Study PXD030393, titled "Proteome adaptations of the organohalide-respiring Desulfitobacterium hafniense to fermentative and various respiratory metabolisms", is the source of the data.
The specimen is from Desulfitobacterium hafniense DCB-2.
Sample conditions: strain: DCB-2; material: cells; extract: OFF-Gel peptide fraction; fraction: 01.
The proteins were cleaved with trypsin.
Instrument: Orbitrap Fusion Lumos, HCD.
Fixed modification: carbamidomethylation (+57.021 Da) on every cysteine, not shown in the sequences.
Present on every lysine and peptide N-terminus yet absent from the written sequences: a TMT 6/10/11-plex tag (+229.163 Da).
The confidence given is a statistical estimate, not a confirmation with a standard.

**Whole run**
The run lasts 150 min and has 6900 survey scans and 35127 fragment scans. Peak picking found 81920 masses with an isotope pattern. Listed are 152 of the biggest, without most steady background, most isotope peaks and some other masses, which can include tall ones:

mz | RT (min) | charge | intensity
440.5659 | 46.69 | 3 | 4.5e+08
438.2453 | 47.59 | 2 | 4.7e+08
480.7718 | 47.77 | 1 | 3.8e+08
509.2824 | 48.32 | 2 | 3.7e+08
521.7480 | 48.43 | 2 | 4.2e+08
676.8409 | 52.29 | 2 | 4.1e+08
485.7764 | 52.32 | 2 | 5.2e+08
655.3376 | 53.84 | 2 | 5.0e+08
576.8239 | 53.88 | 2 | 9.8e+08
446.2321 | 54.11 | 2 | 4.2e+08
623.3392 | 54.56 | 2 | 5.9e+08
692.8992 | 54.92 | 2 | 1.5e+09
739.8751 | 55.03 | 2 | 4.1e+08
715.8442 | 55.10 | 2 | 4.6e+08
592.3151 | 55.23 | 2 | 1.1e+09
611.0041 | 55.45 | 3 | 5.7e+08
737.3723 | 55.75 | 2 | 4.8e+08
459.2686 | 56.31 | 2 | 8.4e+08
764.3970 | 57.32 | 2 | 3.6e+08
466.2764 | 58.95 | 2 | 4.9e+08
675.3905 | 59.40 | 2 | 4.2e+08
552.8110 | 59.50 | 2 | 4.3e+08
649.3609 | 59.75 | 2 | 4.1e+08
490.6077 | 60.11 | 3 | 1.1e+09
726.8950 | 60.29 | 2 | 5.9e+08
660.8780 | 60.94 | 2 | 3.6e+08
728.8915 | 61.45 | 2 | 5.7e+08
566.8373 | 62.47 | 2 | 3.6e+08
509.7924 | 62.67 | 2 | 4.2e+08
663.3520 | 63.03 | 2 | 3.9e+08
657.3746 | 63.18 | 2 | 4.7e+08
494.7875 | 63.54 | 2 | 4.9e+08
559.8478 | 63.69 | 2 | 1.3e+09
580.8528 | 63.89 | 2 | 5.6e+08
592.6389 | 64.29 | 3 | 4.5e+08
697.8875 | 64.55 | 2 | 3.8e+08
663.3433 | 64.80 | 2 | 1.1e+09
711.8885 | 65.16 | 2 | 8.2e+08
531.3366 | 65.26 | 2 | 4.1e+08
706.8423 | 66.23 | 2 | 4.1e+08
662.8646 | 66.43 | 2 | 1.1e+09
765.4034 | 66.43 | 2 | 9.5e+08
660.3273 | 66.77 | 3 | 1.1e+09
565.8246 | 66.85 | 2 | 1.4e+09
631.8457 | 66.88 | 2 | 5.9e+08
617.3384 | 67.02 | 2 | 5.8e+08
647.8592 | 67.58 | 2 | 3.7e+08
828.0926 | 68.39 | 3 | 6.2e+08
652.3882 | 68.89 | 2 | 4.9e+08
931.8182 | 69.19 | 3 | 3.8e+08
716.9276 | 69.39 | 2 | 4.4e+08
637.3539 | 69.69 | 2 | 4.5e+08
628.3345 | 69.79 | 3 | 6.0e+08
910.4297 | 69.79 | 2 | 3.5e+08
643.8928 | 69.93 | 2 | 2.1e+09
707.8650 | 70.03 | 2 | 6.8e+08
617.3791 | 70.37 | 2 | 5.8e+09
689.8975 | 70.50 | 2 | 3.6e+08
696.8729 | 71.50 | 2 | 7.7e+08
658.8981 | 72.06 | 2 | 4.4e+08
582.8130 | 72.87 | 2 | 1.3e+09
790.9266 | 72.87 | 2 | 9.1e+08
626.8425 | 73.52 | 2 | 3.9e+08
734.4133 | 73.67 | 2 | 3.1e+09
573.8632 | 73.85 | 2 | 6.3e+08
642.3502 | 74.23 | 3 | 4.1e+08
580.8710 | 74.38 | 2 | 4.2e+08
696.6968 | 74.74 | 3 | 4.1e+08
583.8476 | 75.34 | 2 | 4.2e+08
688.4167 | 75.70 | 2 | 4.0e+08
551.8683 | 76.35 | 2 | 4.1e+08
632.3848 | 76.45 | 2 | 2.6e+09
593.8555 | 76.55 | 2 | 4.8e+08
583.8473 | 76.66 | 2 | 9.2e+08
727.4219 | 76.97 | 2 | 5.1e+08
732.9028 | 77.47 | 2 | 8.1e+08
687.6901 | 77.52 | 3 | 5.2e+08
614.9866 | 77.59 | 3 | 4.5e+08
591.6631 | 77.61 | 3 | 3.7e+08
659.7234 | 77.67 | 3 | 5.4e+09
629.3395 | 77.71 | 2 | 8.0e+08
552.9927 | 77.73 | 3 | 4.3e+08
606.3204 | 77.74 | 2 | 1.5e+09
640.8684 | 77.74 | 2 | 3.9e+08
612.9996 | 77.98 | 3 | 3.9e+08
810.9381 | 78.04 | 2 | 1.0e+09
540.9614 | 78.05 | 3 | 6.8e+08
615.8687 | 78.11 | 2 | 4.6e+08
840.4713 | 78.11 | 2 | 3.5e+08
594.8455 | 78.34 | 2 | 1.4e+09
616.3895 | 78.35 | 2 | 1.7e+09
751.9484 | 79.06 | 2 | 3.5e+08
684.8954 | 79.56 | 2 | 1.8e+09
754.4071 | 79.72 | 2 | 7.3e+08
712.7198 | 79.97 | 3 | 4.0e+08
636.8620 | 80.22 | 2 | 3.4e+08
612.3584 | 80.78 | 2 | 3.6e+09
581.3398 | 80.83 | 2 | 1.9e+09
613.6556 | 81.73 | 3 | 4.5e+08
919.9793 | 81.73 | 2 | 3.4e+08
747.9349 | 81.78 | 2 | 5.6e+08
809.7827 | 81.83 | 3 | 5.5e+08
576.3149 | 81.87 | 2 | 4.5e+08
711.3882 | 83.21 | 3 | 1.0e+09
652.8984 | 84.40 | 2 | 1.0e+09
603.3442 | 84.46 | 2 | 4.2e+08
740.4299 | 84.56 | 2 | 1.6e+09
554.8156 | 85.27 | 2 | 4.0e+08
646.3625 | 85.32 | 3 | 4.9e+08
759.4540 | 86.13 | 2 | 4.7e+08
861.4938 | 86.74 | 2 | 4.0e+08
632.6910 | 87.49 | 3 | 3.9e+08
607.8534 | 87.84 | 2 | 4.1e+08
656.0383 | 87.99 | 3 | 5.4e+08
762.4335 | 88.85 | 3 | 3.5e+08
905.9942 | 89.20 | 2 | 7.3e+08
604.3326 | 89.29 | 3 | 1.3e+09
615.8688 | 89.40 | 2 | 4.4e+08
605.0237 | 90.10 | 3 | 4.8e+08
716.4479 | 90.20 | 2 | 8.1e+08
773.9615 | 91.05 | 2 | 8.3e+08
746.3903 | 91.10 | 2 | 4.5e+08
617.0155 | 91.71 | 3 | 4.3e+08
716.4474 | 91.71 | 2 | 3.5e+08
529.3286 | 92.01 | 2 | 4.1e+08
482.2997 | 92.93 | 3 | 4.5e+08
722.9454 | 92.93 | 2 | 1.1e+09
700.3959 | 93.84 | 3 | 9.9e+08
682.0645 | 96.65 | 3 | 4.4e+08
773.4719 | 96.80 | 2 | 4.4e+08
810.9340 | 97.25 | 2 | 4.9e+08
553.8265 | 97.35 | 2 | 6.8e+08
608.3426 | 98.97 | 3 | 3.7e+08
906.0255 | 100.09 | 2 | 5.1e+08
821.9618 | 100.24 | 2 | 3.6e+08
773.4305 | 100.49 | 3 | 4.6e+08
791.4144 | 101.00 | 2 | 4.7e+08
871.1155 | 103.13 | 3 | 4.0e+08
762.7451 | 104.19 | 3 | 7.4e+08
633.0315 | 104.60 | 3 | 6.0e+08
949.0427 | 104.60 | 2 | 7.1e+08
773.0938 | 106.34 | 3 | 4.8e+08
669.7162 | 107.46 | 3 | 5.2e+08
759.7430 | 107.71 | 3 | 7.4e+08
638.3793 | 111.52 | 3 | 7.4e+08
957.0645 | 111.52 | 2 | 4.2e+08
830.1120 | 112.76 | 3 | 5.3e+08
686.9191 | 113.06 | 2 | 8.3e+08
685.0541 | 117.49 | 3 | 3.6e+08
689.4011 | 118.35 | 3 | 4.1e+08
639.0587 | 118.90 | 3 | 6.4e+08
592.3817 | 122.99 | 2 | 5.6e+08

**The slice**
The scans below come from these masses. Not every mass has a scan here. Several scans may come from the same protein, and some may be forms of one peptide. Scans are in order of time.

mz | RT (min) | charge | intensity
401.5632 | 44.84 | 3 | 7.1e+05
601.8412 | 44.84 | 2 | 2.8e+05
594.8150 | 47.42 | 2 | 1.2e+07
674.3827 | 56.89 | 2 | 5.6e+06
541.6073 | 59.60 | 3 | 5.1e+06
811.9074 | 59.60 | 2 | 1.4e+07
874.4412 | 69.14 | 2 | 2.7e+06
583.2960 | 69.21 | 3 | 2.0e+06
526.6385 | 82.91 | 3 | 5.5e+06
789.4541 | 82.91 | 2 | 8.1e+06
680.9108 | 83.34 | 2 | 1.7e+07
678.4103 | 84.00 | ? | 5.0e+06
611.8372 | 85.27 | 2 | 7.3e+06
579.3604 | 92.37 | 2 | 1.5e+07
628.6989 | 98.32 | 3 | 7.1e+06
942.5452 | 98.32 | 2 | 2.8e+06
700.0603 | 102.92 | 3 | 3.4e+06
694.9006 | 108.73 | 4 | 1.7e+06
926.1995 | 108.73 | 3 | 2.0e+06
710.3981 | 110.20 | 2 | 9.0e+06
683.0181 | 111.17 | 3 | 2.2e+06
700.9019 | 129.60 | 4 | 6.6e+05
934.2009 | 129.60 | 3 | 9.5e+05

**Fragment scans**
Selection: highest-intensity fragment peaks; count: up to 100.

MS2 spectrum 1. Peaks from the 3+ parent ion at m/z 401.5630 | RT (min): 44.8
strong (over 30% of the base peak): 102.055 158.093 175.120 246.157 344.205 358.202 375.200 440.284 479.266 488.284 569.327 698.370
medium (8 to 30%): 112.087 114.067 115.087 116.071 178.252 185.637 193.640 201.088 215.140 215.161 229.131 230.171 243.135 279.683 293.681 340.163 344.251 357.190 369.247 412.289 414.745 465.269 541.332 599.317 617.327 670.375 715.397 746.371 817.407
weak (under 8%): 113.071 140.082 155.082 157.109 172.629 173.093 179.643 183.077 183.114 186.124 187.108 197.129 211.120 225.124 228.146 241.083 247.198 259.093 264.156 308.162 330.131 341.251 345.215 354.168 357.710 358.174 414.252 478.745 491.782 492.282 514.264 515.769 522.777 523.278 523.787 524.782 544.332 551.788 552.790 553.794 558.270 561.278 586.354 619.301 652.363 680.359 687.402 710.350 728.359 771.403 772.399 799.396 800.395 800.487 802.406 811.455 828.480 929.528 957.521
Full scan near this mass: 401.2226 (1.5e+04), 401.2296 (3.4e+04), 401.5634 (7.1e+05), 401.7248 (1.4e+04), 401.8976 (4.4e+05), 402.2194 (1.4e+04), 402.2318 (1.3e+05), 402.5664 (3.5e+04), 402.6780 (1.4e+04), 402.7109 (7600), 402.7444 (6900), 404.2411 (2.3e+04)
First choice: RAEELEAR (confidence 99%)
Protein: Helicase domain protein (Dhaf_0637, B8FV56)
Peak labels: Imm-E = 102.055, Imm-R-NH3 = 112.087, y1-H2O = 157.109, y1-NH3 = 158.093, internal AE-CO = 173.093, y1 = 175.120, internal AE-H2O = 183.077, b1^2 = 193.640, internal AE = 201.088, internal EL-CO = 215.140, internal EL-H2O = 225.124, y2-H2O = 228.146, y2-NH3 = 229.131, whole tag = 230.171, internal EE-H2O = 241.083, internal EL = 243.135, y2 = 246.157, internal EE = 259.093, b3^2 = 293.681, internal AEE = 330.131, y3-H2O = 357.190, y3-NH3 = 358.174, b4^2 = 358.202, y3 = 375.200, b5^2 = 414.745, b2-NH3 = 440.284, b6^2 = 479.266, y4 = 488.284, b3-NH3 = 569.327, b3 = 586.354, y5-H2O = 599.317, y5 = 617.327, a4 = 687.402, b4-NH3 = 698.370, b4 = 715.397, y6-H2O = 728.359, y6 = 746.371, y7-H2O = 799.396, a5 = 800.487, b5-NH3 = 811.455, y7 = 817.407, b5 = 828.480, a6 = 929.528, b6 = 957.521

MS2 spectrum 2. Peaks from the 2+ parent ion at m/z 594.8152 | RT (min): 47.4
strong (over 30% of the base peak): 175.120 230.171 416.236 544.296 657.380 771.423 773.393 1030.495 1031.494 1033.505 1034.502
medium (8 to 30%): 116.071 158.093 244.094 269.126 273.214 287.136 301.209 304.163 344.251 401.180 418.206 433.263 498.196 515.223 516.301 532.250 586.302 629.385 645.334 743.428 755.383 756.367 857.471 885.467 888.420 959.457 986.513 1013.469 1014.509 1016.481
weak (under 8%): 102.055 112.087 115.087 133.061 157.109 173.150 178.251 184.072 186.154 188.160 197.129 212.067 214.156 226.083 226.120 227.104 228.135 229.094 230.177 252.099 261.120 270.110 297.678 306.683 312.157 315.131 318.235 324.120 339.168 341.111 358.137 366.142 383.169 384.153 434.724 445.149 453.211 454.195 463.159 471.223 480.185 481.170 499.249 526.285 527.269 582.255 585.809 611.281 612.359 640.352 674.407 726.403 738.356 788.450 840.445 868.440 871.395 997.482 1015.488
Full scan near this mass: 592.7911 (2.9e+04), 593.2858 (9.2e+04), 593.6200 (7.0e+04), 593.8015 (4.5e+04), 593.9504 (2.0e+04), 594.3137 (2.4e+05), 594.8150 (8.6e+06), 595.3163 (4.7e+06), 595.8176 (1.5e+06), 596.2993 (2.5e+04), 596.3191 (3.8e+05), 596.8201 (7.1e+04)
First choice: ADQLNNER (confidence 99%)
Protein: Helicase domain protein (Dhaf_0637, B8FV56)
Peak labels: Imm-E = 102.055, Imm-R-NH3 = 112.087, y1-H2O = 157.109, y1-NH3 = 158.093, y1 = 175.120, internal LN = 228.135, internal NN = 229.094, whole tag = 230.171, internal DQ = 244.094, a1 = 273.214, y2-NH3 = 287.136, b1 = 301.209, y2 = 304.163, internal NNE = 358.137, y3-NH3 = 401.180, b2 = 416.236, y3 = 418.206, internal DQLN = 471.223, y4-NH3 = 515.223, a3 = 516.301, b3-H2O = 526.285, b3-NH3 = 527.269, y4 = 532.250, b3 = 544.296, p-H2O^2 = 585.809, p-NH3^2 = 586.302, a4 = 629.385, b4-NH3 = 640.352, y5 = 645.334, b4 = 657.380, a5 = 743.428, y6-H2O = 755.383, y6-NH3 = 756.367, b5 = 771.423, y6 = 773.393, a6 = 857.471, b6-NH3 = 868.440, y7-NH3 = 871.395, b6 = 885.467, y7 = 888.420, a7 = 986.513, b7-NH3 = 997.482, b7 = 1014.509

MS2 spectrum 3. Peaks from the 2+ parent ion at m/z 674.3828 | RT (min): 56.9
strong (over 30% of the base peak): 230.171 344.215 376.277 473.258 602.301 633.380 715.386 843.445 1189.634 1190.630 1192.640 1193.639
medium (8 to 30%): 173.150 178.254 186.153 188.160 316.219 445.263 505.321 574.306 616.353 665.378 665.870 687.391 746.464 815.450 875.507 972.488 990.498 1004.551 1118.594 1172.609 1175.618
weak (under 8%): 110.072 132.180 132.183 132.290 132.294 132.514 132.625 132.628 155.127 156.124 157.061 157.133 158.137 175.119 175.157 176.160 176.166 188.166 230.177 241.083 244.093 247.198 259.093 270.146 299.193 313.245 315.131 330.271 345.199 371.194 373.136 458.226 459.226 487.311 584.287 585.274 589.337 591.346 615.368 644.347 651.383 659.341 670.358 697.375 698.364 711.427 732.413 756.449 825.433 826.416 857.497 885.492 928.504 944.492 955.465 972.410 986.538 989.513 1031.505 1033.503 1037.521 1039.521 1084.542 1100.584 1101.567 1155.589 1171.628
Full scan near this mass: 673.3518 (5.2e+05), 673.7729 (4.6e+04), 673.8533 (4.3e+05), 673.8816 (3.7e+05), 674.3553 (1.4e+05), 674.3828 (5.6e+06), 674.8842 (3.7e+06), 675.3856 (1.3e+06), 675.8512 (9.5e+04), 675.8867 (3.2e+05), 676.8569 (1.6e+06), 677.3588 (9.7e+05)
First choice: NEEIQEK (confidence 99%)
Protein: Helicase domain protein (Dhaf_0637, B8FV56)
Peak labels: whole tag = 230.171, internal EE-H2O = 241.083, internal EE = 259.093, a1 = 316.219, b1 = 344.215, internal EIQ = 371.194, y1 = 376.277, a2 = 445.263, b2 = 473.258, y2-H2O = 487.311, y2 = 505.321, a3 = 574.306, b3-H2O = 584.287, b3-NH3 = 585.274, b3 = 602.301, y3-H2O = 615.368, y3-NH3 = 616.353, y3 = 633.380, p-H2O^2 = 665.378, p-NH3^2 = 665.870, a4 = 687.391, b4-H2O = 697.375, b4-NH3 = 698.364, b4 = 715.386, y4 = 746.464, a5 = 815.450, b5-H2O = 825.433, b5-NH3 = 826.416, b5 = 843.445, y5-H2O = 857.497, y5 = 875.507, a6 = 944.492, b6-NH3 = 955.465, b6 = 972.488, y6-H2O = 986.538, y6 = 1004.551

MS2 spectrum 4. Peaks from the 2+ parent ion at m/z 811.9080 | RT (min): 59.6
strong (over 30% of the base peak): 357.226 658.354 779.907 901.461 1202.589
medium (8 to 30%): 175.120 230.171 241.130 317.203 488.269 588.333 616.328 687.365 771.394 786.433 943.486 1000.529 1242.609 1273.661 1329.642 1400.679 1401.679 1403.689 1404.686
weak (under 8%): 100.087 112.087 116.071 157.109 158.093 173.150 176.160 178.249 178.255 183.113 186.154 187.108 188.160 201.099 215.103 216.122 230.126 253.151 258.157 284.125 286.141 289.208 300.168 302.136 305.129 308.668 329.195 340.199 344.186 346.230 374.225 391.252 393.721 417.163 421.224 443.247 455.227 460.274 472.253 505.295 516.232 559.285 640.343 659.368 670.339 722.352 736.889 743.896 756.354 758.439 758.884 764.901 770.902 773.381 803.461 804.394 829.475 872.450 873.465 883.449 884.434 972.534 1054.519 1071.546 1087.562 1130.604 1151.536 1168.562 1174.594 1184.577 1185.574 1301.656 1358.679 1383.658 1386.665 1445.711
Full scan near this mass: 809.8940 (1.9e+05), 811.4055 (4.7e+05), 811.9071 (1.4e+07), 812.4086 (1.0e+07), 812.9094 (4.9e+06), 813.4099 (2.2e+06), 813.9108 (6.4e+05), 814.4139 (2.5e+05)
First choice: SGNQAVDVSDVM[+15.9949]R (confidence 99%)
Protein: Helicase domain protein (Dhaf_0637, B8FV56)
Peak labels: Imm-R-NH3 = 112.087, y1-H2O = 157.109, y1-NH3 = 158.093, y1 = 175.120, whole tag = 230.171, y2-CH4SO = 258.157, internal DVS-H2O = 284.125, internal AVD = 286.141, a1 = 289.208, internal DVS = 302.136, y2-NH3 = 305.129, b1 = 317.203, a2 = 346.230, y3-CH4SO = 357.226, b2 = 374.225, internal DVSD = 417.163, y3 = 421.224, a3 = 460.274, y4-CH4SO = 472.253, b3 = 488.269, y5-CH4SO = 559.285, a4 = 588.333, b4 = 616.328, y6-CH4SO = 658.354, a5 = 659.368, b5-NH3 = 670.339, b5 = 687.365, y6 = 722.352, a6 = 758.439, y7-CH4SO = 773.381, p-CH4SO^2 = 779.907, b6 = 786.433, y8-CH4SO = 872.450, a7 = 873.465, b7-H2O = 883.449, b7-NH3 = 884.434, b7 = 901.461, y9-CH4SO = 943.486, a8 = 972.534, b8 = 1000.529, y10-CH4SO = 1071.546, b9 = 1087.562, a10 = 1174.594, b10-H2O = 1184.577, b10 = 1202.589, y12-CH4SO = 1242.609, a11 = 1273.661, b11 = 1301.656

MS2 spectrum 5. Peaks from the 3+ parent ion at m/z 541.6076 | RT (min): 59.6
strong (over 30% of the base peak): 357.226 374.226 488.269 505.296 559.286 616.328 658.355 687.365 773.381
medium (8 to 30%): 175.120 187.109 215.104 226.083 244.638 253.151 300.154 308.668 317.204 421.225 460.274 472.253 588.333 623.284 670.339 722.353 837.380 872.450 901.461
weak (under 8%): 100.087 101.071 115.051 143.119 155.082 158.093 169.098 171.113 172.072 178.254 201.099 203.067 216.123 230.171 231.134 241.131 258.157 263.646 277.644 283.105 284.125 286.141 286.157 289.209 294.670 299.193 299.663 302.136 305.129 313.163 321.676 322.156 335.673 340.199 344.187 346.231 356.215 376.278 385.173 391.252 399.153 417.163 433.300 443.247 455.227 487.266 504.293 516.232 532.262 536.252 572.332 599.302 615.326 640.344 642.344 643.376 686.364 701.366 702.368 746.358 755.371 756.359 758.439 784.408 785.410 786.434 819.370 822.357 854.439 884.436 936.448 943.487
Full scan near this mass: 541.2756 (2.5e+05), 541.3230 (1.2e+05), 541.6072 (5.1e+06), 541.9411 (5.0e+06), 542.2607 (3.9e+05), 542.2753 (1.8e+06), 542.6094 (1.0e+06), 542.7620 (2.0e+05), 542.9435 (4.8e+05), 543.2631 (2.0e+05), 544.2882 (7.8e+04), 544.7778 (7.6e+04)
The same neutral mass as scan 4, in a different charge state and at about the same time. Shared peaks include that scan's b3, b4, b5, b6, b7, y1, y3 and y6.
First choice: SGNQAVDVSDVM[+15.9949]R (confidence 99%)
Protein: Helicase domain protein (Dhaf_0637, B8FV56)
Peak labels: Imm-Q = 101.071, internal AV-CO = 143.119, y1-NH3 = 158.093, internal VS-H2O = 169.098, internal AV = 171.113, internal GN = 172.072, y1 = 175.120, internal VS = 187.109, internal SD = 203.067, internal VD = 215.104, whole tag = 230.171, y2-CH4SO = 258.157, internal DVS-H2O = 284.125, internal AVD = 286.141, a1 = 289.209, internal DVS = 302.136, y2-NH3 = 305.129, b1 = 317.204, y2 = 322.156, a2 = 346.231, b2-H2O = 356.215, y3-CH4SO = 357.226, b2 = 374.226, internal DVSD = 417.163, y3 = 421.225, a3 = 460.274, y4-CH4SO = 472.253, b3 = 488.269, y4 = 536.252, y5-CH4SO = 559.286, a4 = 588.333, b4-NH3 = 599.302, b4 = 616.328, y5 = 623.284, y6-CH4SO = 658.355, b5-NH3 = 670.339, b5 = 687.365, y6 = 722.353, a6 = 758.439, y7-CH4SO = 773.381, b6 = 786.434, y7-H2O = 819.370, y7 = 837.380, y8-CH4SO = 872.450, b7-NH3 = 884.436, b7 = 901.461, y8 = 936.448, y9-CH4SO = 943.487

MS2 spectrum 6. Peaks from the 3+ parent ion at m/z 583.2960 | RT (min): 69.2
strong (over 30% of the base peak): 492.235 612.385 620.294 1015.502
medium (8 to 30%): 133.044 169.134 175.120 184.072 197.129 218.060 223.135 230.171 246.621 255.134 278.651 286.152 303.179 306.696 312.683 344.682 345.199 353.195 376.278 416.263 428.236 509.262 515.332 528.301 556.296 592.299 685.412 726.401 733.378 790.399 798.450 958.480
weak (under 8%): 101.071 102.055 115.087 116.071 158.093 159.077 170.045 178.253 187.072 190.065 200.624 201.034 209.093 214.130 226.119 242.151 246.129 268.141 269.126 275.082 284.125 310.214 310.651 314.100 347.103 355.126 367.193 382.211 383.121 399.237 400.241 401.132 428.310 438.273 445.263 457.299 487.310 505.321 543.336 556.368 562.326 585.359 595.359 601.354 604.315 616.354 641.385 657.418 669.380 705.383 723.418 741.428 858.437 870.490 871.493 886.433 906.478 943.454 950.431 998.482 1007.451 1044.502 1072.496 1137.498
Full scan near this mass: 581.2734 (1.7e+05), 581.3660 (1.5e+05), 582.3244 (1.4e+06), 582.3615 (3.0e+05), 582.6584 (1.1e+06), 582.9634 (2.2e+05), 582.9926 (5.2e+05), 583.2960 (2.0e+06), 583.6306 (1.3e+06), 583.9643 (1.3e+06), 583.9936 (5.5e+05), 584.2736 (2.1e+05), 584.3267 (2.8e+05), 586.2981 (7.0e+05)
First choice: DM[+15.9949]QIGCGEPVLQR (confidence 99%)
Protein: Helicase domain protein (Dhaf_0637, B8FV56)
Peak labels: Imm-Q = 101.071, Imm-E = 102.055, Imm-C(cam) = 133.044, y1-NH3 = 158.093, internal GE-CO = 159.077, internal PV-CO = 169.134, y1 = 175.120, internal GE = 187.072, internal GC-CO = 190.065, internal PV = 197.129, internal GC = 218.060, whole tag = 230.171, internal QI = 242.151, internal GCG = 275.082, internal GEP = 284.125, y2-NH3 = 286.152, y2 = 303.179, y5^2 = 306.696, internal PVL = 310.214, b1 = 345.199, internal CGE = 347.103, y3-NH3 = 399.237, y3 = 416.263, b2-CH4SO = 428.236, internal PVLQ = 438.273, b2 = 492.235, y4 = 515.332, b3-CH4SO = 556.296, a3 = 592.299, y5-NH3 = 595.359, y5 = 612.385, b3 = 620.294, b4-CH4SO = 669.380, a4 = 705.383, y6-H2O = 723.418, b5-CH4SO = 726.401, b4 = 733.378, y6 = 741.428, b5 = 790.399, y7 = 798.450, b6-CH4SO = 886.433, b7-CH4SO = 943.454, b6 = 950.431, y8 = 958.480, y9-NH3 = 998.482, b7 = 1007.451, y9 = 1015.502, b8-CH4SO = 1072.496

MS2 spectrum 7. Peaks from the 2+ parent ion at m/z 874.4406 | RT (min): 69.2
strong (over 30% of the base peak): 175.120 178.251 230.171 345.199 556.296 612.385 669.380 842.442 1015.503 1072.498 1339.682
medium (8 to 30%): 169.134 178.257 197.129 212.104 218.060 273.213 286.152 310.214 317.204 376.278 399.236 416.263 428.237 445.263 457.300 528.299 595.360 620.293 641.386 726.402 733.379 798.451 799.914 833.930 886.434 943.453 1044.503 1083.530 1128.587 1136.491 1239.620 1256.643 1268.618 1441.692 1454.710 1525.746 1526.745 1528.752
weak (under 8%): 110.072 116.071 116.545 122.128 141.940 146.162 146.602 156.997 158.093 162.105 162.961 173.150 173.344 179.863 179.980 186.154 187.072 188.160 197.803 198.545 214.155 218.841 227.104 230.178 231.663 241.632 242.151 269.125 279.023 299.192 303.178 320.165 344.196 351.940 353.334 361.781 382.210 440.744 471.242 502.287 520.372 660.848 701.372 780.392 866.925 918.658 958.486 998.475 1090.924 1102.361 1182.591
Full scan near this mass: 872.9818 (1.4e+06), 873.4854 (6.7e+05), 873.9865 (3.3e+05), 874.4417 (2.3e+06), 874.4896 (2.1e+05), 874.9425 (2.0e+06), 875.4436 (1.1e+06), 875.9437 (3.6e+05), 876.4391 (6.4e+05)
Same neutral mass as scan 6, at another charge and at about the same time. The peaks in common include scan 6's b4, y1, y2, y3, y5, y7, y8 and y9.
First choice: DM[+15.9949]QIGCGEPVLQR (confidence 99%)
Protein: Helicase domain protein (Dhaf_0637, B8FV56)
Peak labels: y1-NH3 = 158.093, y1 = 175.120, whole tag = 230.171, y2-NH3 = 286.152, y2 = 303.178, internal PVL = 310.214, a1 = 317.204, b1 = 345.199, y3-NH3 = 399.236, y3 = 416.263, b2-CH4SO = 428.237, b3-CH4SO = 556.296, y5-NH3 = 595.360, y5 = 612.385, b3 = 620.293, b4-CH4SO = 669.380, b5-CH4SO = 726.402, b4 = 733.379, y7 = 798.451, p-CH4SO^2 = 842.442, b6-CH4SO = 886.434, b7-CH4SO = 943.453, y8 = 958.486, y9-NH3 = 998.475, y9 = 1015.503, b8-CH4SO = 1072.498, y10 = 1128.587, b8 = 1136.491, y11-NH3 = 1239.620, y11 = 1256.643, b10-CH4SO = 1268.618, y12-CH4SO = 1339.682

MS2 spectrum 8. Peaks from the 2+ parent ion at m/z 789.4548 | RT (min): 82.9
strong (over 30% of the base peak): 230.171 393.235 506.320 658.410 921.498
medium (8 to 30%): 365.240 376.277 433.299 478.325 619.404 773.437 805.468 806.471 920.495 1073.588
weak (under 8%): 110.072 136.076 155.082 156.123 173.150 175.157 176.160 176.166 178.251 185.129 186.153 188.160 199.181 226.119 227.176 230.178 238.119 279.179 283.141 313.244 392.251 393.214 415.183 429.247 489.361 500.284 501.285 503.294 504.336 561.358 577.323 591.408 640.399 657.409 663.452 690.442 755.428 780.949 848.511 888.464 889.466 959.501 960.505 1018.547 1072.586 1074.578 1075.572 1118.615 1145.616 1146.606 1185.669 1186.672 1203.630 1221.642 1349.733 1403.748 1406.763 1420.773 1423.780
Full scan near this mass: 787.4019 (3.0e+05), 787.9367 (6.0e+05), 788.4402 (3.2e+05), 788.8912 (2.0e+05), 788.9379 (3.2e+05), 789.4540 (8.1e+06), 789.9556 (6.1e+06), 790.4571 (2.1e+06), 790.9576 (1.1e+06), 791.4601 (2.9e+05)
First choice: YILADDPGAGK (confidence 99%)
Protein: Helicase domain protein (Dhaf_0637, B8FV56)
Peak labels: Imm-Y = 136.076, internal PG = 155.082, internal LA = 185.129, internal IL-CO = 199.181, internal PGA = 226.119, internal IL = 227.176, whole tag = 230.171, internal PGAG = 283.141, a1 = 365.240, y1 = 376.277, b1 = 393.235, internal LADD = 415.183, y2 = 433.299, a2 = 478.325, y3 = 504.336, b2 = 506.320, y4 = 561.358, a3 = 591.408, b3 = 619.404, y5 = 658.410, b4 = 690.442, y6-H2O = 755.428, y6 = 773.437, b5 = 805.468, b5 isotope = 806.471, y7 = 888.464, b6 = 920.495, y8 = 959.501, y9 = 1072.586, b8 = 1074.578, b9 = 1145.616, y10 = 1185.669

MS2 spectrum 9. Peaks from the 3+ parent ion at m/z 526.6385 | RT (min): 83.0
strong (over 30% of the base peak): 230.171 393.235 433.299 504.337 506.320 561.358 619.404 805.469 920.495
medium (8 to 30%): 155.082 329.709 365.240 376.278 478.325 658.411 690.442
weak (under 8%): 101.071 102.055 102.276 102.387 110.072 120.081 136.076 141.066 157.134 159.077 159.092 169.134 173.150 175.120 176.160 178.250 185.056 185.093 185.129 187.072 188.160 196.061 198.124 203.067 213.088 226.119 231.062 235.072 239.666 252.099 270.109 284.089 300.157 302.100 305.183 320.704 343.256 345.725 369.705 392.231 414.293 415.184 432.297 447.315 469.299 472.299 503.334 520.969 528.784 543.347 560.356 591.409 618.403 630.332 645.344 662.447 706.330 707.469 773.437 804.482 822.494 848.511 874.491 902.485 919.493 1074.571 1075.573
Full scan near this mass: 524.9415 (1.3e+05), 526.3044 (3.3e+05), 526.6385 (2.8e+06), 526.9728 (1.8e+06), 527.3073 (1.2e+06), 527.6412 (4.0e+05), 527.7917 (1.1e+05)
The same neutral mass as scan 8, in a different charge state and at about the same time. Shared peaks include scan 8's b6, b8, y1, y2, y3, y4, y5 and y6.
First choice: YILADDPGAGK (confidence 99%)
Protein: Helicase domain protein (Dhaf_0637, B8FV56)
Peak labels: Imm-Y = 136.076, internal PG = 155.082, internal LA-CO = 157.134, internal AD-CO = 159.077, internal DP-CO = 185.093, internal LA = 185.129, internal AD = 187.072, internal DD-CO = 203.067, internal DP = 213.088, internal PGA = 226.119, whole tag = 230.171, internal DD = 231.062, internal DPG = 270.109, internal LAD = 300.157, internal ADD = 302.100, y5^2 = 329.709, a1 = 365.240, y1 = 376.278, b1 = 393.235, internal LADD = 415.184, y2 = 433.299, a2 = 478.325, y3 = 504.337, b2 = 506.320, y4-H2O = 543.347, y4 = 561.358, a3 = 591.409, b3 = 619.404, y5 = 658.411, a4 = 662.447, b4 = 690.442, y6 = 773.437, b5 = 805.469, b6-H2O = 902.485, b6 = 920.495, b8 = 1074.571, b8 isotope = 1075.573

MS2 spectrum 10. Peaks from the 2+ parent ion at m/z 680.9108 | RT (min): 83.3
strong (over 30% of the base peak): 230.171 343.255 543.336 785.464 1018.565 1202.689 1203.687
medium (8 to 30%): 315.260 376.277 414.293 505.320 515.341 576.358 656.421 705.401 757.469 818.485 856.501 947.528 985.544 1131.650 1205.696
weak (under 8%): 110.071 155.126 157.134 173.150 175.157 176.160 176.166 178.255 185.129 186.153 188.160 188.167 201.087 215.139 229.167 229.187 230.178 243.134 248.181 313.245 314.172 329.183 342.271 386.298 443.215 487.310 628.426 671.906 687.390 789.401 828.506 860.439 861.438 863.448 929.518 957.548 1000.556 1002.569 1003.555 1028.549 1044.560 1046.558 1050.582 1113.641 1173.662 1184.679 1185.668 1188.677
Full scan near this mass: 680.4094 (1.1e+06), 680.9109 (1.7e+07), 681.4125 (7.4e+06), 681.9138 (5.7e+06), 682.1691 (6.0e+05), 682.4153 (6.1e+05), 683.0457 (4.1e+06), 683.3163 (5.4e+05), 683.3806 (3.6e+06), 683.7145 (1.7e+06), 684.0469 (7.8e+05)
First choice: LAELEAEK (confidence 99%)
Protein: Helicase domain protein (Dhaf_0637, B8FV56)
Peak labels: internal AE = 201.087, internal EL-CO = 215.139, whole tag = 230.171, internal EL = 243.134, internal AEL = 314.172, a1 = 315.260, b1 = 343.255, y1 = 376.277, a2 = 386.298, b2 = 414.293, internal AELE = 443.215, y2-H2O = 487.310, y2 = 505.320, a3 = 515.341, b3 = 543.336, y3 = 576.358, a4 = 628.426, b4 = 656.421, p-H2O^2 = 671.906, y4-H2O = 687.390, y4 = 705.401, a5 = 757.469, b5 = 785.464, y5 = 818.485, a6 = 828.506, b6 = 856.501, y6-H2O = 929.518, y6 = 947.528, a7 = 957.548, b7 = 985.544, y7-H2O = 1000.556, y7 = 1018.565

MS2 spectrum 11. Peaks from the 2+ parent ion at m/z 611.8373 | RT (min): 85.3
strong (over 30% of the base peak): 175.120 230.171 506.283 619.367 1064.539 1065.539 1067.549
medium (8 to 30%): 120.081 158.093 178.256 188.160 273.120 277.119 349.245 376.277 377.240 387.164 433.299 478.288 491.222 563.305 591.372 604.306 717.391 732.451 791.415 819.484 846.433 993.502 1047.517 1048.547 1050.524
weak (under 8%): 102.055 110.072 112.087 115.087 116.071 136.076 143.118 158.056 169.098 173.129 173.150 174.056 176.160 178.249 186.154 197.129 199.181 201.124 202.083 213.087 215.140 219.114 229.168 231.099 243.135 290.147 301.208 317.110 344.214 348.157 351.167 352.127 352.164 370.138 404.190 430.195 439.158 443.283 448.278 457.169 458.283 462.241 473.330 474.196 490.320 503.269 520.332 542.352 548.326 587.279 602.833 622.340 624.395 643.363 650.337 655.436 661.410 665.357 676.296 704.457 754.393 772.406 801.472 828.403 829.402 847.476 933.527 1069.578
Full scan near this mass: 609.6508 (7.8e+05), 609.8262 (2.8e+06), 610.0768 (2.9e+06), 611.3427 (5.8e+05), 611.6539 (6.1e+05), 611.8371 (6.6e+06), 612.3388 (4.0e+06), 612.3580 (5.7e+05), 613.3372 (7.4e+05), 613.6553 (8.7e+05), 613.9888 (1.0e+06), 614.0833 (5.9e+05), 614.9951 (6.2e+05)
First choice: FEILSNDR (confidence 99%)
Protein: Helicase domain protein (Dhaf_0637, B8FV56)
Peak labels: Imm-E = 102.055, Imm-R-NH3 = 112.087, Imm-F = 120.081, y1-NH3 = 158.093, internal LS-CO = 173.129, y1 = 175.120, internal LS = 201.124, internal SN = 202.083, internal EI-CO = 215.140, whole tag = 230.171, internal EI = 243.135, y2-NH3 = 273.120, y2 = 290.147, internal SND = 317.110, a1 = 349.245, b1 = 377.240, y3-NH3 = 387.164, y3 = 404.190, internal LSND = 430.195, y4-NH3 = 474.196, a2 = 478.288, y4 = 491.222, b2 = 506.283, y5-NH3 = 587.279, a3 = 591.372, p-H2O^2 = 602.833, y5 = 604.306, b3 = 619.367, a4 = 704.457, y6 = 717.391, b4 = 732.451, b5-H2O = 801.472, b5 = 819.484, y7-NH3 = 829.402, y7 = 846.433, b6 = 933.527, b7 = 1048.547

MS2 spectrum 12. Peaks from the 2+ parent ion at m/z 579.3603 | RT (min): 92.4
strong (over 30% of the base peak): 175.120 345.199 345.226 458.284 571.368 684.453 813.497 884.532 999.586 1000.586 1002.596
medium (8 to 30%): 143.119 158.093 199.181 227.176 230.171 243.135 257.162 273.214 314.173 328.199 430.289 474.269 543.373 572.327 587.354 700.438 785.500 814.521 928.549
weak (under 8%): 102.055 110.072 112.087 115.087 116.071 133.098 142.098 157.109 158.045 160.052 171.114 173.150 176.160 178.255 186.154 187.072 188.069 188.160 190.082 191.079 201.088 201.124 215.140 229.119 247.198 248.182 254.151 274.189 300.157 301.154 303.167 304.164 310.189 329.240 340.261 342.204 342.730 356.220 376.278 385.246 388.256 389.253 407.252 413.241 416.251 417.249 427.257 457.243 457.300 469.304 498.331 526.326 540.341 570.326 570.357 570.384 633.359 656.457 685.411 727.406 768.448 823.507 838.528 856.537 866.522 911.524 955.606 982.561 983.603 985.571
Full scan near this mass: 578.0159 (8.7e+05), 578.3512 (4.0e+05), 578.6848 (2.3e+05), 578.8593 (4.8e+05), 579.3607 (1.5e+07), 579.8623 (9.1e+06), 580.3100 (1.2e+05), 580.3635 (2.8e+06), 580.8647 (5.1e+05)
First choice: DLILEAVR (confidence 99%)
Protein: Helicase domain protein (Dhaf_0637, B8FV56)
Peak labels: Imm-E = 102.055, Imm-R-NH3 = 112.087, internal AV-CO = 143.119, y1-H2O = 157.109, y1-NH3 = 158.093, internal AV = 171.114, y1 = 175.120, internal LI-CO = 199.181, internal EA = 201.088, internal LE-CO = 215.140, internal LI = 227.176, whole tag = 230.171, internal LE = 243.135, y2-NH3 = 257.162, y2 = 274.189, internal EAV = 300.157, internal LEA = 314.173, y3-NH3 = 328.199, internal LIL = 340.261, b1 = 345.199, y3 = 345.226, internal ILE = 356.220, internal LEAV = 413.241, internal ILEA = 427.257, a2 = 430.289, y4-NH3 = 457.243, b2 = 458.284, internal LILE = 469.304, y4 = 474.269, a3 = 543.373, y5-NH3 = 570.326, p-H2O^2 = 570.357, b3 = 571.368, y5 = 587.354, a4 = 656.457, b4 = 684.453, y6 = 700.438, a5 = 785.500, b5 = 813.497, a6 = 856.537, b6-H2O = 866.522, b6 = 884.532, a7 = 955.606, b7 = 983.603

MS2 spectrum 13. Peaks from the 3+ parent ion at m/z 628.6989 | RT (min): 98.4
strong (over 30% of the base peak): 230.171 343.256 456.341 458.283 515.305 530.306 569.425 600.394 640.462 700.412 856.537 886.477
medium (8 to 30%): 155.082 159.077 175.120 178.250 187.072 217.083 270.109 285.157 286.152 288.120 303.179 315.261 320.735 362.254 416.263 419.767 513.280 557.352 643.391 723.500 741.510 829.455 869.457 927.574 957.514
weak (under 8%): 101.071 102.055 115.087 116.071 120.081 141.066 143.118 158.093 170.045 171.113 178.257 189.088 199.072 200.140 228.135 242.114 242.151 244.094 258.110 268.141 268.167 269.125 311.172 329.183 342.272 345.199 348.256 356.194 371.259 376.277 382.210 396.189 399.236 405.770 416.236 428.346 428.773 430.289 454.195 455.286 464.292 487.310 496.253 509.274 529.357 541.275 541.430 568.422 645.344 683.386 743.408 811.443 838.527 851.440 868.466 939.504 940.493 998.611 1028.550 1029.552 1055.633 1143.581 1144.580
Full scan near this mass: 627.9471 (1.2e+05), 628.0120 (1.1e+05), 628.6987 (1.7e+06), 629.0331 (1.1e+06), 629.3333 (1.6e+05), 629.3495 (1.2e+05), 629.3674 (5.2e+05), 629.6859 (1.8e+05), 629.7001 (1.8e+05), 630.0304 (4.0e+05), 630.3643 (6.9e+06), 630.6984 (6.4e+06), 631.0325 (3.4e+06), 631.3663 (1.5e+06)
First choice: ILIATDAAGEGINLQR (confidence 99%)
Protein: Helicase domain protein (Dhaf_0637, B8FV56)
Peak labels: Imm-Q = 101.071, Imm-E = 102.055, internal GI-CO = 143.118, y1-NH3 = 158.093, internal DA-CO = 159.077, internal GI = 171.113, y1 = 175.120, internal DA = 187.072, internal TD-CO = 189.088, internal TD-H2O = 199.072, internal IN-CO = 200.140, internal TD = 217.083, internal IN = 228.135, whole tag = 230.171, internal LQ = 242.151, internal GEG = 244.094, internal DAA = 258.110, internal ATD-H2O = 270.109, internal GIN = 285.157, y2-NH3 = 286.152, internal ATD = 288.120, y2 = 303.179, a1 = 315.261, b1 = 343.256, internal NLQ = 356.194, y3-NH3 = 399.236, y3 = 416.263, a2 = 428.346, b2 = 456.341, y4-NH3 = 513.280, y4 = 530.306, a3 = 541.430, b3 = 569.425, b4 = 640.462, y5 = 643.391, y6-NH3 = 683.386, y6 = 700.412, b5-H2O = 723.500, b5 = 741.510, y7-H2O = 811.443, y7 = 829.455, b6-H2O = 838.527, b6 = 856.537, y8-H2O = 868.466, y8-NH3 = 869.457, y8 = 886.477, b7 = 927.574, y9-H2O = 939.504, y9-NH3 = 940.493, y9 = 957.514, b8 = 998.611, y10 = 1028.550, y10 isotope = 1029.552, b9 = 1055.633, y11 = 1143.581, y11 isotope = 1144.580

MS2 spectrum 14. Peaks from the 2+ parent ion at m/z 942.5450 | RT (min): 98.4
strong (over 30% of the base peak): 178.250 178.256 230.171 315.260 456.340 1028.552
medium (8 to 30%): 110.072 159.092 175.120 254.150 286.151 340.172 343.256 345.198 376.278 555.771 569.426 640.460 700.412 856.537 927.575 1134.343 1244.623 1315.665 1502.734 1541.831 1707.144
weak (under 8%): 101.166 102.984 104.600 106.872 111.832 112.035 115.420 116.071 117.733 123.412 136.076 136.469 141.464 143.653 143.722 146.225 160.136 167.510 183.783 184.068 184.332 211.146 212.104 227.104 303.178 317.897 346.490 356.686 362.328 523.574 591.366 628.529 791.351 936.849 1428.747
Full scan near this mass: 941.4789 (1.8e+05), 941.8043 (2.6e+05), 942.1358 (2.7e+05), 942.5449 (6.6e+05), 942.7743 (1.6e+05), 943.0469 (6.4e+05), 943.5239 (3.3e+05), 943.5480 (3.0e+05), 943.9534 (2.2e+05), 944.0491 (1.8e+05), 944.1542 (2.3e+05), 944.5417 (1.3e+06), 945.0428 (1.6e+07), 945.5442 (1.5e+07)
The same neutral mass as scan 13, in a different charge state and at about the same time. Shared peaks include scan 13's b3, b4, b6, b7, y1, y2, y6 and y10.
First choice: ILIATDAAGEGINLQR (confidence 99%)
Protein: Helicase domain protein (Dhaf_0637, B8FV56)
Peak labels: y1 = 175.120, whole tag = 230.171, y2-NH3 = 286.151, y2 = 303.178, a1 = 315.260, b1 = 343.256, b2 = 456.340, b3 = 569.426, b4 = 640.460, y6 = 700.412, b6 = 856.537, b7 = 927.575, y10 = 1028.552, y12 = 1244.623, y13 = 1315.665, y14 = 1428.747, y15 = 1541.831

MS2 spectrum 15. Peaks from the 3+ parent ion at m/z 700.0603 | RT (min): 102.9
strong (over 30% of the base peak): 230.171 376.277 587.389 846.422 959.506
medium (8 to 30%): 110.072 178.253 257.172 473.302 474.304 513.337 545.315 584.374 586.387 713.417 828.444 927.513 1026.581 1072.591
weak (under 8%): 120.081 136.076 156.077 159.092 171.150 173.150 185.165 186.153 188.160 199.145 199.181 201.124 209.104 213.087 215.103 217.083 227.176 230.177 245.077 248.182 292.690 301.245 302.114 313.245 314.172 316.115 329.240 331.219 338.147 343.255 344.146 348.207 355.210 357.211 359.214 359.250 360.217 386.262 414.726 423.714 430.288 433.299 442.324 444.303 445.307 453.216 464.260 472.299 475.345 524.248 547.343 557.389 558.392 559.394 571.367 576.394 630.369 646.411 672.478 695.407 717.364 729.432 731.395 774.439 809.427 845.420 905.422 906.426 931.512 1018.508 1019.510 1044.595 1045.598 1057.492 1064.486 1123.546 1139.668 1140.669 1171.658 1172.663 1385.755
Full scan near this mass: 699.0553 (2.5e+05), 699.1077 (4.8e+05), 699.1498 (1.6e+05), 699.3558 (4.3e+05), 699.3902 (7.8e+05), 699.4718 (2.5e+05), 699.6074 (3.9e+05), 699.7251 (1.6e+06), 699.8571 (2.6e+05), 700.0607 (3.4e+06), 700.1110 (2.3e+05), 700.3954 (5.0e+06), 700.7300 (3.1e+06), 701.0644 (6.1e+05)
First choice: VTDWDLIVVDEAHK (confidence 99%)
Protein: Helicase domain protein (Dhaf_0637, B8FV56)
Peak labels: Imm-H = 110.072, Imm-W = 159.092, internal VV-CO = 171.150, internal VV = 199.145, internal LI-CO = 199.181, internal AH = 209.104, internal VD = 215.103, internal TD = 217.083, internal LI = 227.176, whole tag = 230.171, internal DE = 245.077, y2^2 = 257.172, y3^2 = 292.690, a1 = 301.245, internal DW = 302.114, internal VVD = 314.172, internal DEA = 316.115, b1 = 329.240, internal EAH = 338.147, internal VDE = 344.146, y4-H2O^2 = 348.207, y4^2 = 357.211, y1-NH3 = 359.250, y1 = 376.277, y5^2 = 414.726, b2 = 430.288, y6^2 = 464.260, y2 = 513.337, b3 = 545.315, y3 = 584.374, y4-H2O = 695.407, y4 = 713.417, b4 = 731.395, y5 = 828.444, b5 = 846.422, y6 = 927.513, a6 = 931.512, b6 = 959.506, y7 = 1026.581, a7 = 1044.595, a7 isotope = 1045.598, b7 = 1072.591, y8 = 1139.668, y8 isotope = 1140.669, b8 = 1171.658, b8 isotope = 1172.663, b10 = 1385.755

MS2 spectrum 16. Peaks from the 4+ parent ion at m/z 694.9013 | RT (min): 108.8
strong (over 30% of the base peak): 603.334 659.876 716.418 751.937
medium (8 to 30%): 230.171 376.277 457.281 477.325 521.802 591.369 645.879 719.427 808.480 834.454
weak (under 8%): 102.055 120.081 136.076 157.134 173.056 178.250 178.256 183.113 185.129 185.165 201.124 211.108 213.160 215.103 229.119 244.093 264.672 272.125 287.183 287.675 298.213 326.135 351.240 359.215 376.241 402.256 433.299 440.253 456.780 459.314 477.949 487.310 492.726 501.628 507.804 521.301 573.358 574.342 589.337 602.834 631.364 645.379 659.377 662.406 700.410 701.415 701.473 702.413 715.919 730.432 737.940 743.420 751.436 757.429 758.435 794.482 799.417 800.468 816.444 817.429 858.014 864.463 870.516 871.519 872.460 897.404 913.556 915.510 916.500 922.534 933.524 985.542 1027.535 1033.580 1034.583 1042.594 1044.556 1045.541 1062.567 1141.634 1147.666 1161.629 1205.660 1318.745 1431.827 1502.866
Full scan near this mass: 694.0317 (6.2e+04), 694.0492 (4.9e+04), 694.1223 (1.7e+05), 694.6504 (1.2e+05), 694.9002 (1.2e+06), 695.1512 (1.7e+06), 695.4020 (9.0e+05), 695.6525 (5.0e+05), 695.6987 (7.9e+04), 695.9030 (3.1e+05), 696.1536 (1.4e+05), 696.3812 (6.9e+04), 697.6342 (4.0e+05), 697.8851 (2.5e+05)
First choice: NKPDEYILAIVEVDGANTK (confidence 98%)
Protein: Helicase domain protein (Dhaf_0637, B8FV56)
Peak labels: Imm-E = 102.055, Imm-Y = 136.076, internal LA-CO = 157.134, internal DG = 173.056, internal LA = 185.129, internal IV-CO = 185.165, internal VE-CO = 201.124, internal VE-H2O = 211.108, internal IV = 213.160, internal VD = 215.103, internal VE = 229.119, whole tag = 230.171, internal DGA = 244.093, internal VDG = 272.125, y3-H2O^2 = 287.183, y3-NH3^2 = 287.675, internal ILA = 298.213, b2^2 = 351.240, y1 = 376.277, b4^2 = 457.281, y2-H2O = 459.314, y2 = 477.325, b5^2 = 521.802, y3-H2O = 573.358, y3-NH3 = 574.342, y3 = 591.369, b6^2 = 603.334, y4-NH3 = 645.379, b7^2 = 659.876, y4 = 662.406, y5-H2O = 701.415, b2 = 701.473, b8^2 = 716.418, y5 = 719.427, b9-NH3^2 = 743.420, b9^2 = 751.937, b10^2 = 808.480, y6-H2O = 816.444, y6-NH3 = 817.429, y6 = 834.454, b11^2 = 858.014, b4 = 913.556, y7-H2O = 915.510, y7-NH3 = 916.500, b12^2 = 922.534, y7 = 933.524, b5 = 1042.594, y8-H2O = 1044.556, y8-NH3 = 1045.541, y8 = 1062.567, b17-H2O^2 = 1141.634, y9 = 1161.629, b6 = 1205.660, b7 = 1318.745, b8 = 1431.827, b9 = 1502.866

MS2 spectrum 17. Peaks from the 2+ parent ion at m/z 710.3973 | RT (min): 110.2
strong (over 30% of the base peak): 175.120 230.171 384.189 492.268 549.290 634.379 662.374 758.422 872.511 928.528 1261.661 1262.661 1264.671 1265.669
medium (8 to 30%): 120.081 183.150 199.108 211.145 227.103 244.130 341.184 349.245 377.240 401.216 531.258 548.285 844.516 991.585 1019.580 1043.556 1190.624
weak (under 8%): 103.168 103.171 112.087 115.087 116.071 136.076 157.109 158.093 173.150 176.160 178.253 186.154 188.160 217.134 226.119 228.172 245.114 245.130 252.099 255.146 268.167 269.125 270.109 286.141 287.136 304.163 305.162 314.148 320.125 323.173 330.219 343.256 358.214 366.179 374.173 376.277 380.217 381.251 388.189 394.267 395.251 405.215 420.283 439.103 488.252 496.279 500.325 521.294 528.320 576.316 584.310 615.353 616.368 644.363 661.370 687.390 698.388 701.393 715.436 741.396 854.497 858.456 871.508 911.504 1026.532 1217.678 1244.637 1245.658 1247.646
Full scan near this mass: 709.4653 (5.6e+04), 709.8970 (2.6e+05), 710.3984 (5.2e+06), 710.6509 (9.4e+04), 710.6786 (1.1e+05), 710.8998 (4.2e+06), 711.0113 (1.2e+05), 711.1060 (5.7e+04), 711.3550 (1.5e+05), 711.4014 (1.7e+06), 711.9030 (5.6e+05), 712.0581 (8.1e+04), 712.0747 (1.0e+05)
First choice: FDGLPLFPER (confidence 99%)
Protein: Helicase domain protein (Dhaf_0637, B8FV56)
Peak labels: Imm-R-NH3 = 112.087, Imm-F = 120.081, y1-H2O = 157.109, y1-NH3 = 158.093, y1 = 175.120, internal LP-CO = 183.150, internal PE-CO = 199.108, internal LP = 211.145, internal FP-CO = 217.134, internal PE = 227.103, whole tag = 230.171, internal FP = 245.130, internal GLP = 268.167, internal DGL = 286.141, y2-NH3 = 287.136, y2 = 304.163, a1 = 349.245, internal PLF = 358.214, internal FPE = 374.173, b1 = 377.240, internal GLPL = 381.251, y3-NH3 = 384.189, y3 = 401.216, b2 = 492.268, a3 = 521.294, y4-NH3 = 531.258, y4 = 548.285, b3 = 549.290, internal PLFPE = 584.310, a4 = 634.379, b4-H2O = 644.363, y5 = 661.370, b4 = 662.374, p-H2O^2 = 701.393, y6-NH3 = 741.396, y6 = 758.422, a6 = 844.516, b6-H2O = 854.497, y7 = 871.508, b6 = 872.511, y8-NH3 = 911.504, y8 = 928.528, a7 = 991.585, b7 = 1019.580, y9-NH3 = 1026.532, y9 = 1043.556

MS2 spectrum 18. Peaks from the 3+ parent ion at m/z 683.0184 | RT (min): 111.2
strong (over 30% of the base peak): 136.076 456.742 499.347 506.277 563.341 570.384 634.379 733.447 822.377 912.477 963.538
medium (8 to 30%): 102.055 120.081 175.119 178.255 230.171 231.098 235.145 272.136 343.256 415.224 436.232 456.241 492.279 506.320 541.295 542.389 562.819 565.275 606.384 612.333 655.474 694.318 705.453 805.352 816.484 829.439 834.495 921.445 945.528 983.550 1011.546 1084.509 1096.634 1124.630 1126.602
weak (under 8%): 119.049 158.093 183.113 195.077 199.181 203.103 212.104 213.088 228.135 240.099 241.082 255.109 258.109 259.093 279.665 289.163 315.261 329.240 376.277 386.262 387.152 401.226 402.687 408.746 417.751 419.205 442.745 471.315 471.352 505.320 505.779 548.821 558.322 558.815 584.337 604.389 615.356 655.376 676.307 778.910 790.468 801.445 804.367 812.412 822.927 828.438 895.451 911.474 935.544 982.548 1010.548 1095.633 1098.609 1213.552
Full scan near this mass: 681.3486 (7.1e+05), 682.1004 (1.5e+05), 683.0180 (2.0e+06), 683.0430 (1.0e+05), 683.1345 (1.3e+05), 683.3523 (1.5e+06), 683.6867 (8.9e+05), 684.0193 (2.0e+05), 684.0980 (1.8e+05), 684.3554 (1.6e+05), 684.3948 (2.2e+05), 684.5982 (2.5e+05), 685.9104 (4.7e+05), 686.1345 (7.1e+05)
First choice: LYGAVTEYVQEEFNR (confidence 99%)
Protein: Helicase domain protein (Dhaf_0637, B8FV56)
Peak labels: Imm-E = 102.055, Imm-F = 120.081, Imm-Y = 136.076, y1-NH3 = 158.093, y1 = 175.119, internal GAV = 228.135, whole tag = 230.171, y2-NH3 = 272.136, y2 = 289.163, a1 = 315.261, b1 = 343.256, internal QEE = 387.152, y6-H2O^2 = 402.687, y3-NH3 = 419.205, y3 = 436.232, b2 = 506.320, b3 = 563.341, y4 = 565.275, a4 = 606.384, b4 = 634.379, y5-H2O = 676.307, y5 = 694.318, a5 = 705.453, b5 = 733.447, y6-H2O = 804.367, y6-NH3 = 805.352, b6-H2O = 816.484, y6 = 822.377, b6 = 834.495, y7 = 921.445, a7 = 935.544, b7-H2O = 945.528, b7 = 963.538, y8 = 1084.509, a8 = 1098.609, b8 = 1126.602, y9 = 1213.552

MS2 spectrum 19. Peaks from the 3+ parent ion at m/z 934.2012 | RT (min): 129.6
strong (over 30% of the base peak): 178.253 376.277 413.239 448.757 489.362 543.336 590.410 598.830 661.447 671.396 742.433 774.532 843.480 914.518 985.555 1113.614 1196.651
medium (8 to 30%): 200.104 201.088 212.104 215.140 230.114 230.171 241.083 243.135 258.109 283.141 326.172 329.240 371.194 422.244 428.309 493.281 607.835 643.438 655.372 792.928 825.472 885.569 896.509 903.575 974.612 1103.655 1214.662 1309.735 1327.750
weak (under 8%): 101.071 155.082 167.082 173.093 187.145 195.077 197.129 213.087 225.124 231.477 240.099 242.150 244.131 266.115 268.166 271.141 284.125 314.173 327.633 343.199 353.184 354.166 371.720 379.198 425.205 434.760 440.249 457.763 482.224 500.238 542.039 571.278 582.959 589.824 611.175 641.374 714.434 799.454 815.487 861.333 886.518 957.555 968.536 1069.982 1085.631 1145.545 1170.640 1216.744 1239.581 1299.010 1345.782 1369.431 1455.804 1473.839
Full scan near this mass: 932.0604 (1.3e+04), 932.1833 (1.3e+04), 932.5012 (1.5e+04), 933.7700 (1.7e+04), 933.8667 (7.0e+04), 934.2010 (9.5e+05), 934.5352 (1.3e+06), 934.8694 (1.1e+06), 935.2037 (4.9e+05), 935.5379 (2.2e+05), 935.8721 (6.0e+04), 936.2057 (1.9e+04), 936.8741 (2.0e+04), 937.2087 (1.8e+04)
First choice: VVDQATAAQTIQELEAEIATLK (confidence 99%)
Protein: Helicase domain protein (Dhaf_0637, B8FV56)
Peak labels: Imm-Q = 101.071, internal AT-H2O = 155.082, internal AT = 173.093, internal TI-CO = 187.145, internal TI-H2O = 197.129, internal QA = 200.104, internal EA = 201.088, internal QT-H2O = 212.104, internal TI = 215.140, internal EL-H2O = 225.124, internal QT = 230.114, whole tag = 230.171, internal QE-H2O = 240.099, internal IQ = 242.150, internal EL = 243.135, internal ATA = 244.131, internal QE = 258.109, internal AAQ = 271.141, internal LEA = 314.173, b1 = 329.240, internal QTI = 343.199, internal IQE-H2O = 353.184, internal IQE = 371.194, y1 = 376.277, b2 = 428.309, y2 = 489.362, internal QELE = 500.238, b3 = 543.336, y3 = 590.410, y4-H2O = 643.438, y4 = 661.447, b4 = 671.396, a5 = 714.434, b5 = 742.433, y5 = 774.532, a6 = 815.487, b6-H2O = 825.472, b6 = 843.480, y6-H2O = 885.569, a7 = 886.518, b7-H2O = 896.509, y6 = 903.575, b7 = 914.518, a8 = 957.555, b8-NH3 = 968.536, y7 = 974.612, b8 = 985.555, y8 = 1103.655, b9 = 1113.614, b10-H2O = 1196.651, b10 = 1214.662, y9 = 1216.744, b11-H2O = 1309.735, b11 = 1327.750, y10 = 1345.782, b12 = 1455.804, y11 = 1473.839

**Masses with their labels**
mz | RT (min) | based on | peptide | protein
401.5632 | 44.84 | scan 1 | RAEELEAR | Helicase domain protein (B8FV56)
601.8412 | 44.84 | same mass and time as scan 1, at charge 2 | RAEELEAR | Helicase domain protein (B8FV56)
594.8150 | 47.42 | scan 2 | ADQLNNER | Helicase domain protein (B8FV56)
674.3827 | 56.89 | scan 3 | NEEIQEK | Helicase domain protein (B8FV56)
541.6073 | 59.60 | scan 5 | SGNQAVDVSDVM[+15.9949]R | Helicase domain protein (B8FV56)
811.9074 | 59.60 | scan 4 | SGNQAVDVSDVM[+15.9949]R | Helicase domain protein (B8FV56)
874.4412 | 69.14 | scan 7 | DM[+15.9949]QIGCGEPVLQR | Helicase domain protein (B8FV56)
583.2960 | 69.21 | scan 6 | DM[+15.9949]QIGCGEPVLQR | Helicase domain protein (B8FV56)
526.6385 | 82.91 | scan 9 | YILADDPGAGK | Helicase domain protein (B8FV56)
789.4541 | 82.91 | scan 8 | YILADDPGAGK | Helicase domain protein (B8FV56)
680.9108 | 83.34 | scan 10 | LAELEAEK | Helicase domain protein (B8FV56)
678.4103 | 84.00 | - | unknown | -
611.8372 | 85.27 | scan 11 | FEILSNDR | Helicase domain protein (B8FV56)
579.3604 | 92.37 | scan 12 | DLILEAVR | Helicase domain protein (B8FV56)
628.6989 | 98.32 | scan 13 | ILIATDAAGEGINLQR | Helicase domain protein (B8FV56)
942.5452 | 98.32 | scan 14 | ILIATDAAGEGINLQR | Helicase domain protein (B8FV56)
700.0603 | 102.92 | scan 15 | VTDWDLIVVDEAHK | Helicase domain protein (B8FV56)
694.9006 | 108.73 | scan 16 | NKPDEYILAIVEVDGANTK | Helicase domain protein (B8FV56)
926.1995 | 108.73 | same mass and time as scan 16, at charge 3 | NKPDEYILAIVEVDGANTK | Helicase domain protein (B8FV56)
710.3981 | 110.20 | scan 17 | FDGLPLFPER | Helicase domain protein (B8FV56)
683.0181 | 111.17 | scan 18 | LYGAVTEYVQEEFNR | Helicase domain protein (B8FV56)
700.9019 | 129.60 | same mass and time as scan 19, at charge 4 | VVDQATAAQTIQELEAEIATLK | Helicase domain protein (B8FV56)
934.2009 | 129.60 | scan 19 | VVDQATAAQTIQELEAEIATLK | Helicase domain protein (B8FV56)

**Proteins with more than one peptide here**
- Scans 1, 2, 3, 4, 5, 6, 7, 8, 9, 10, 11, 12, 13, 14, 15, 16, 17, 18 and 19: 15 peptides of Helicase domain protein (Dhaf_0637, B8FV56). These scans cover residues 125-135, 179-186, 212-218, 221-234, 296-308, 318-327, 343-365, 439-460, 555-570, 652-659, 758-770, 979-986, 991-998 and 1113-1131 of its 1168 residues.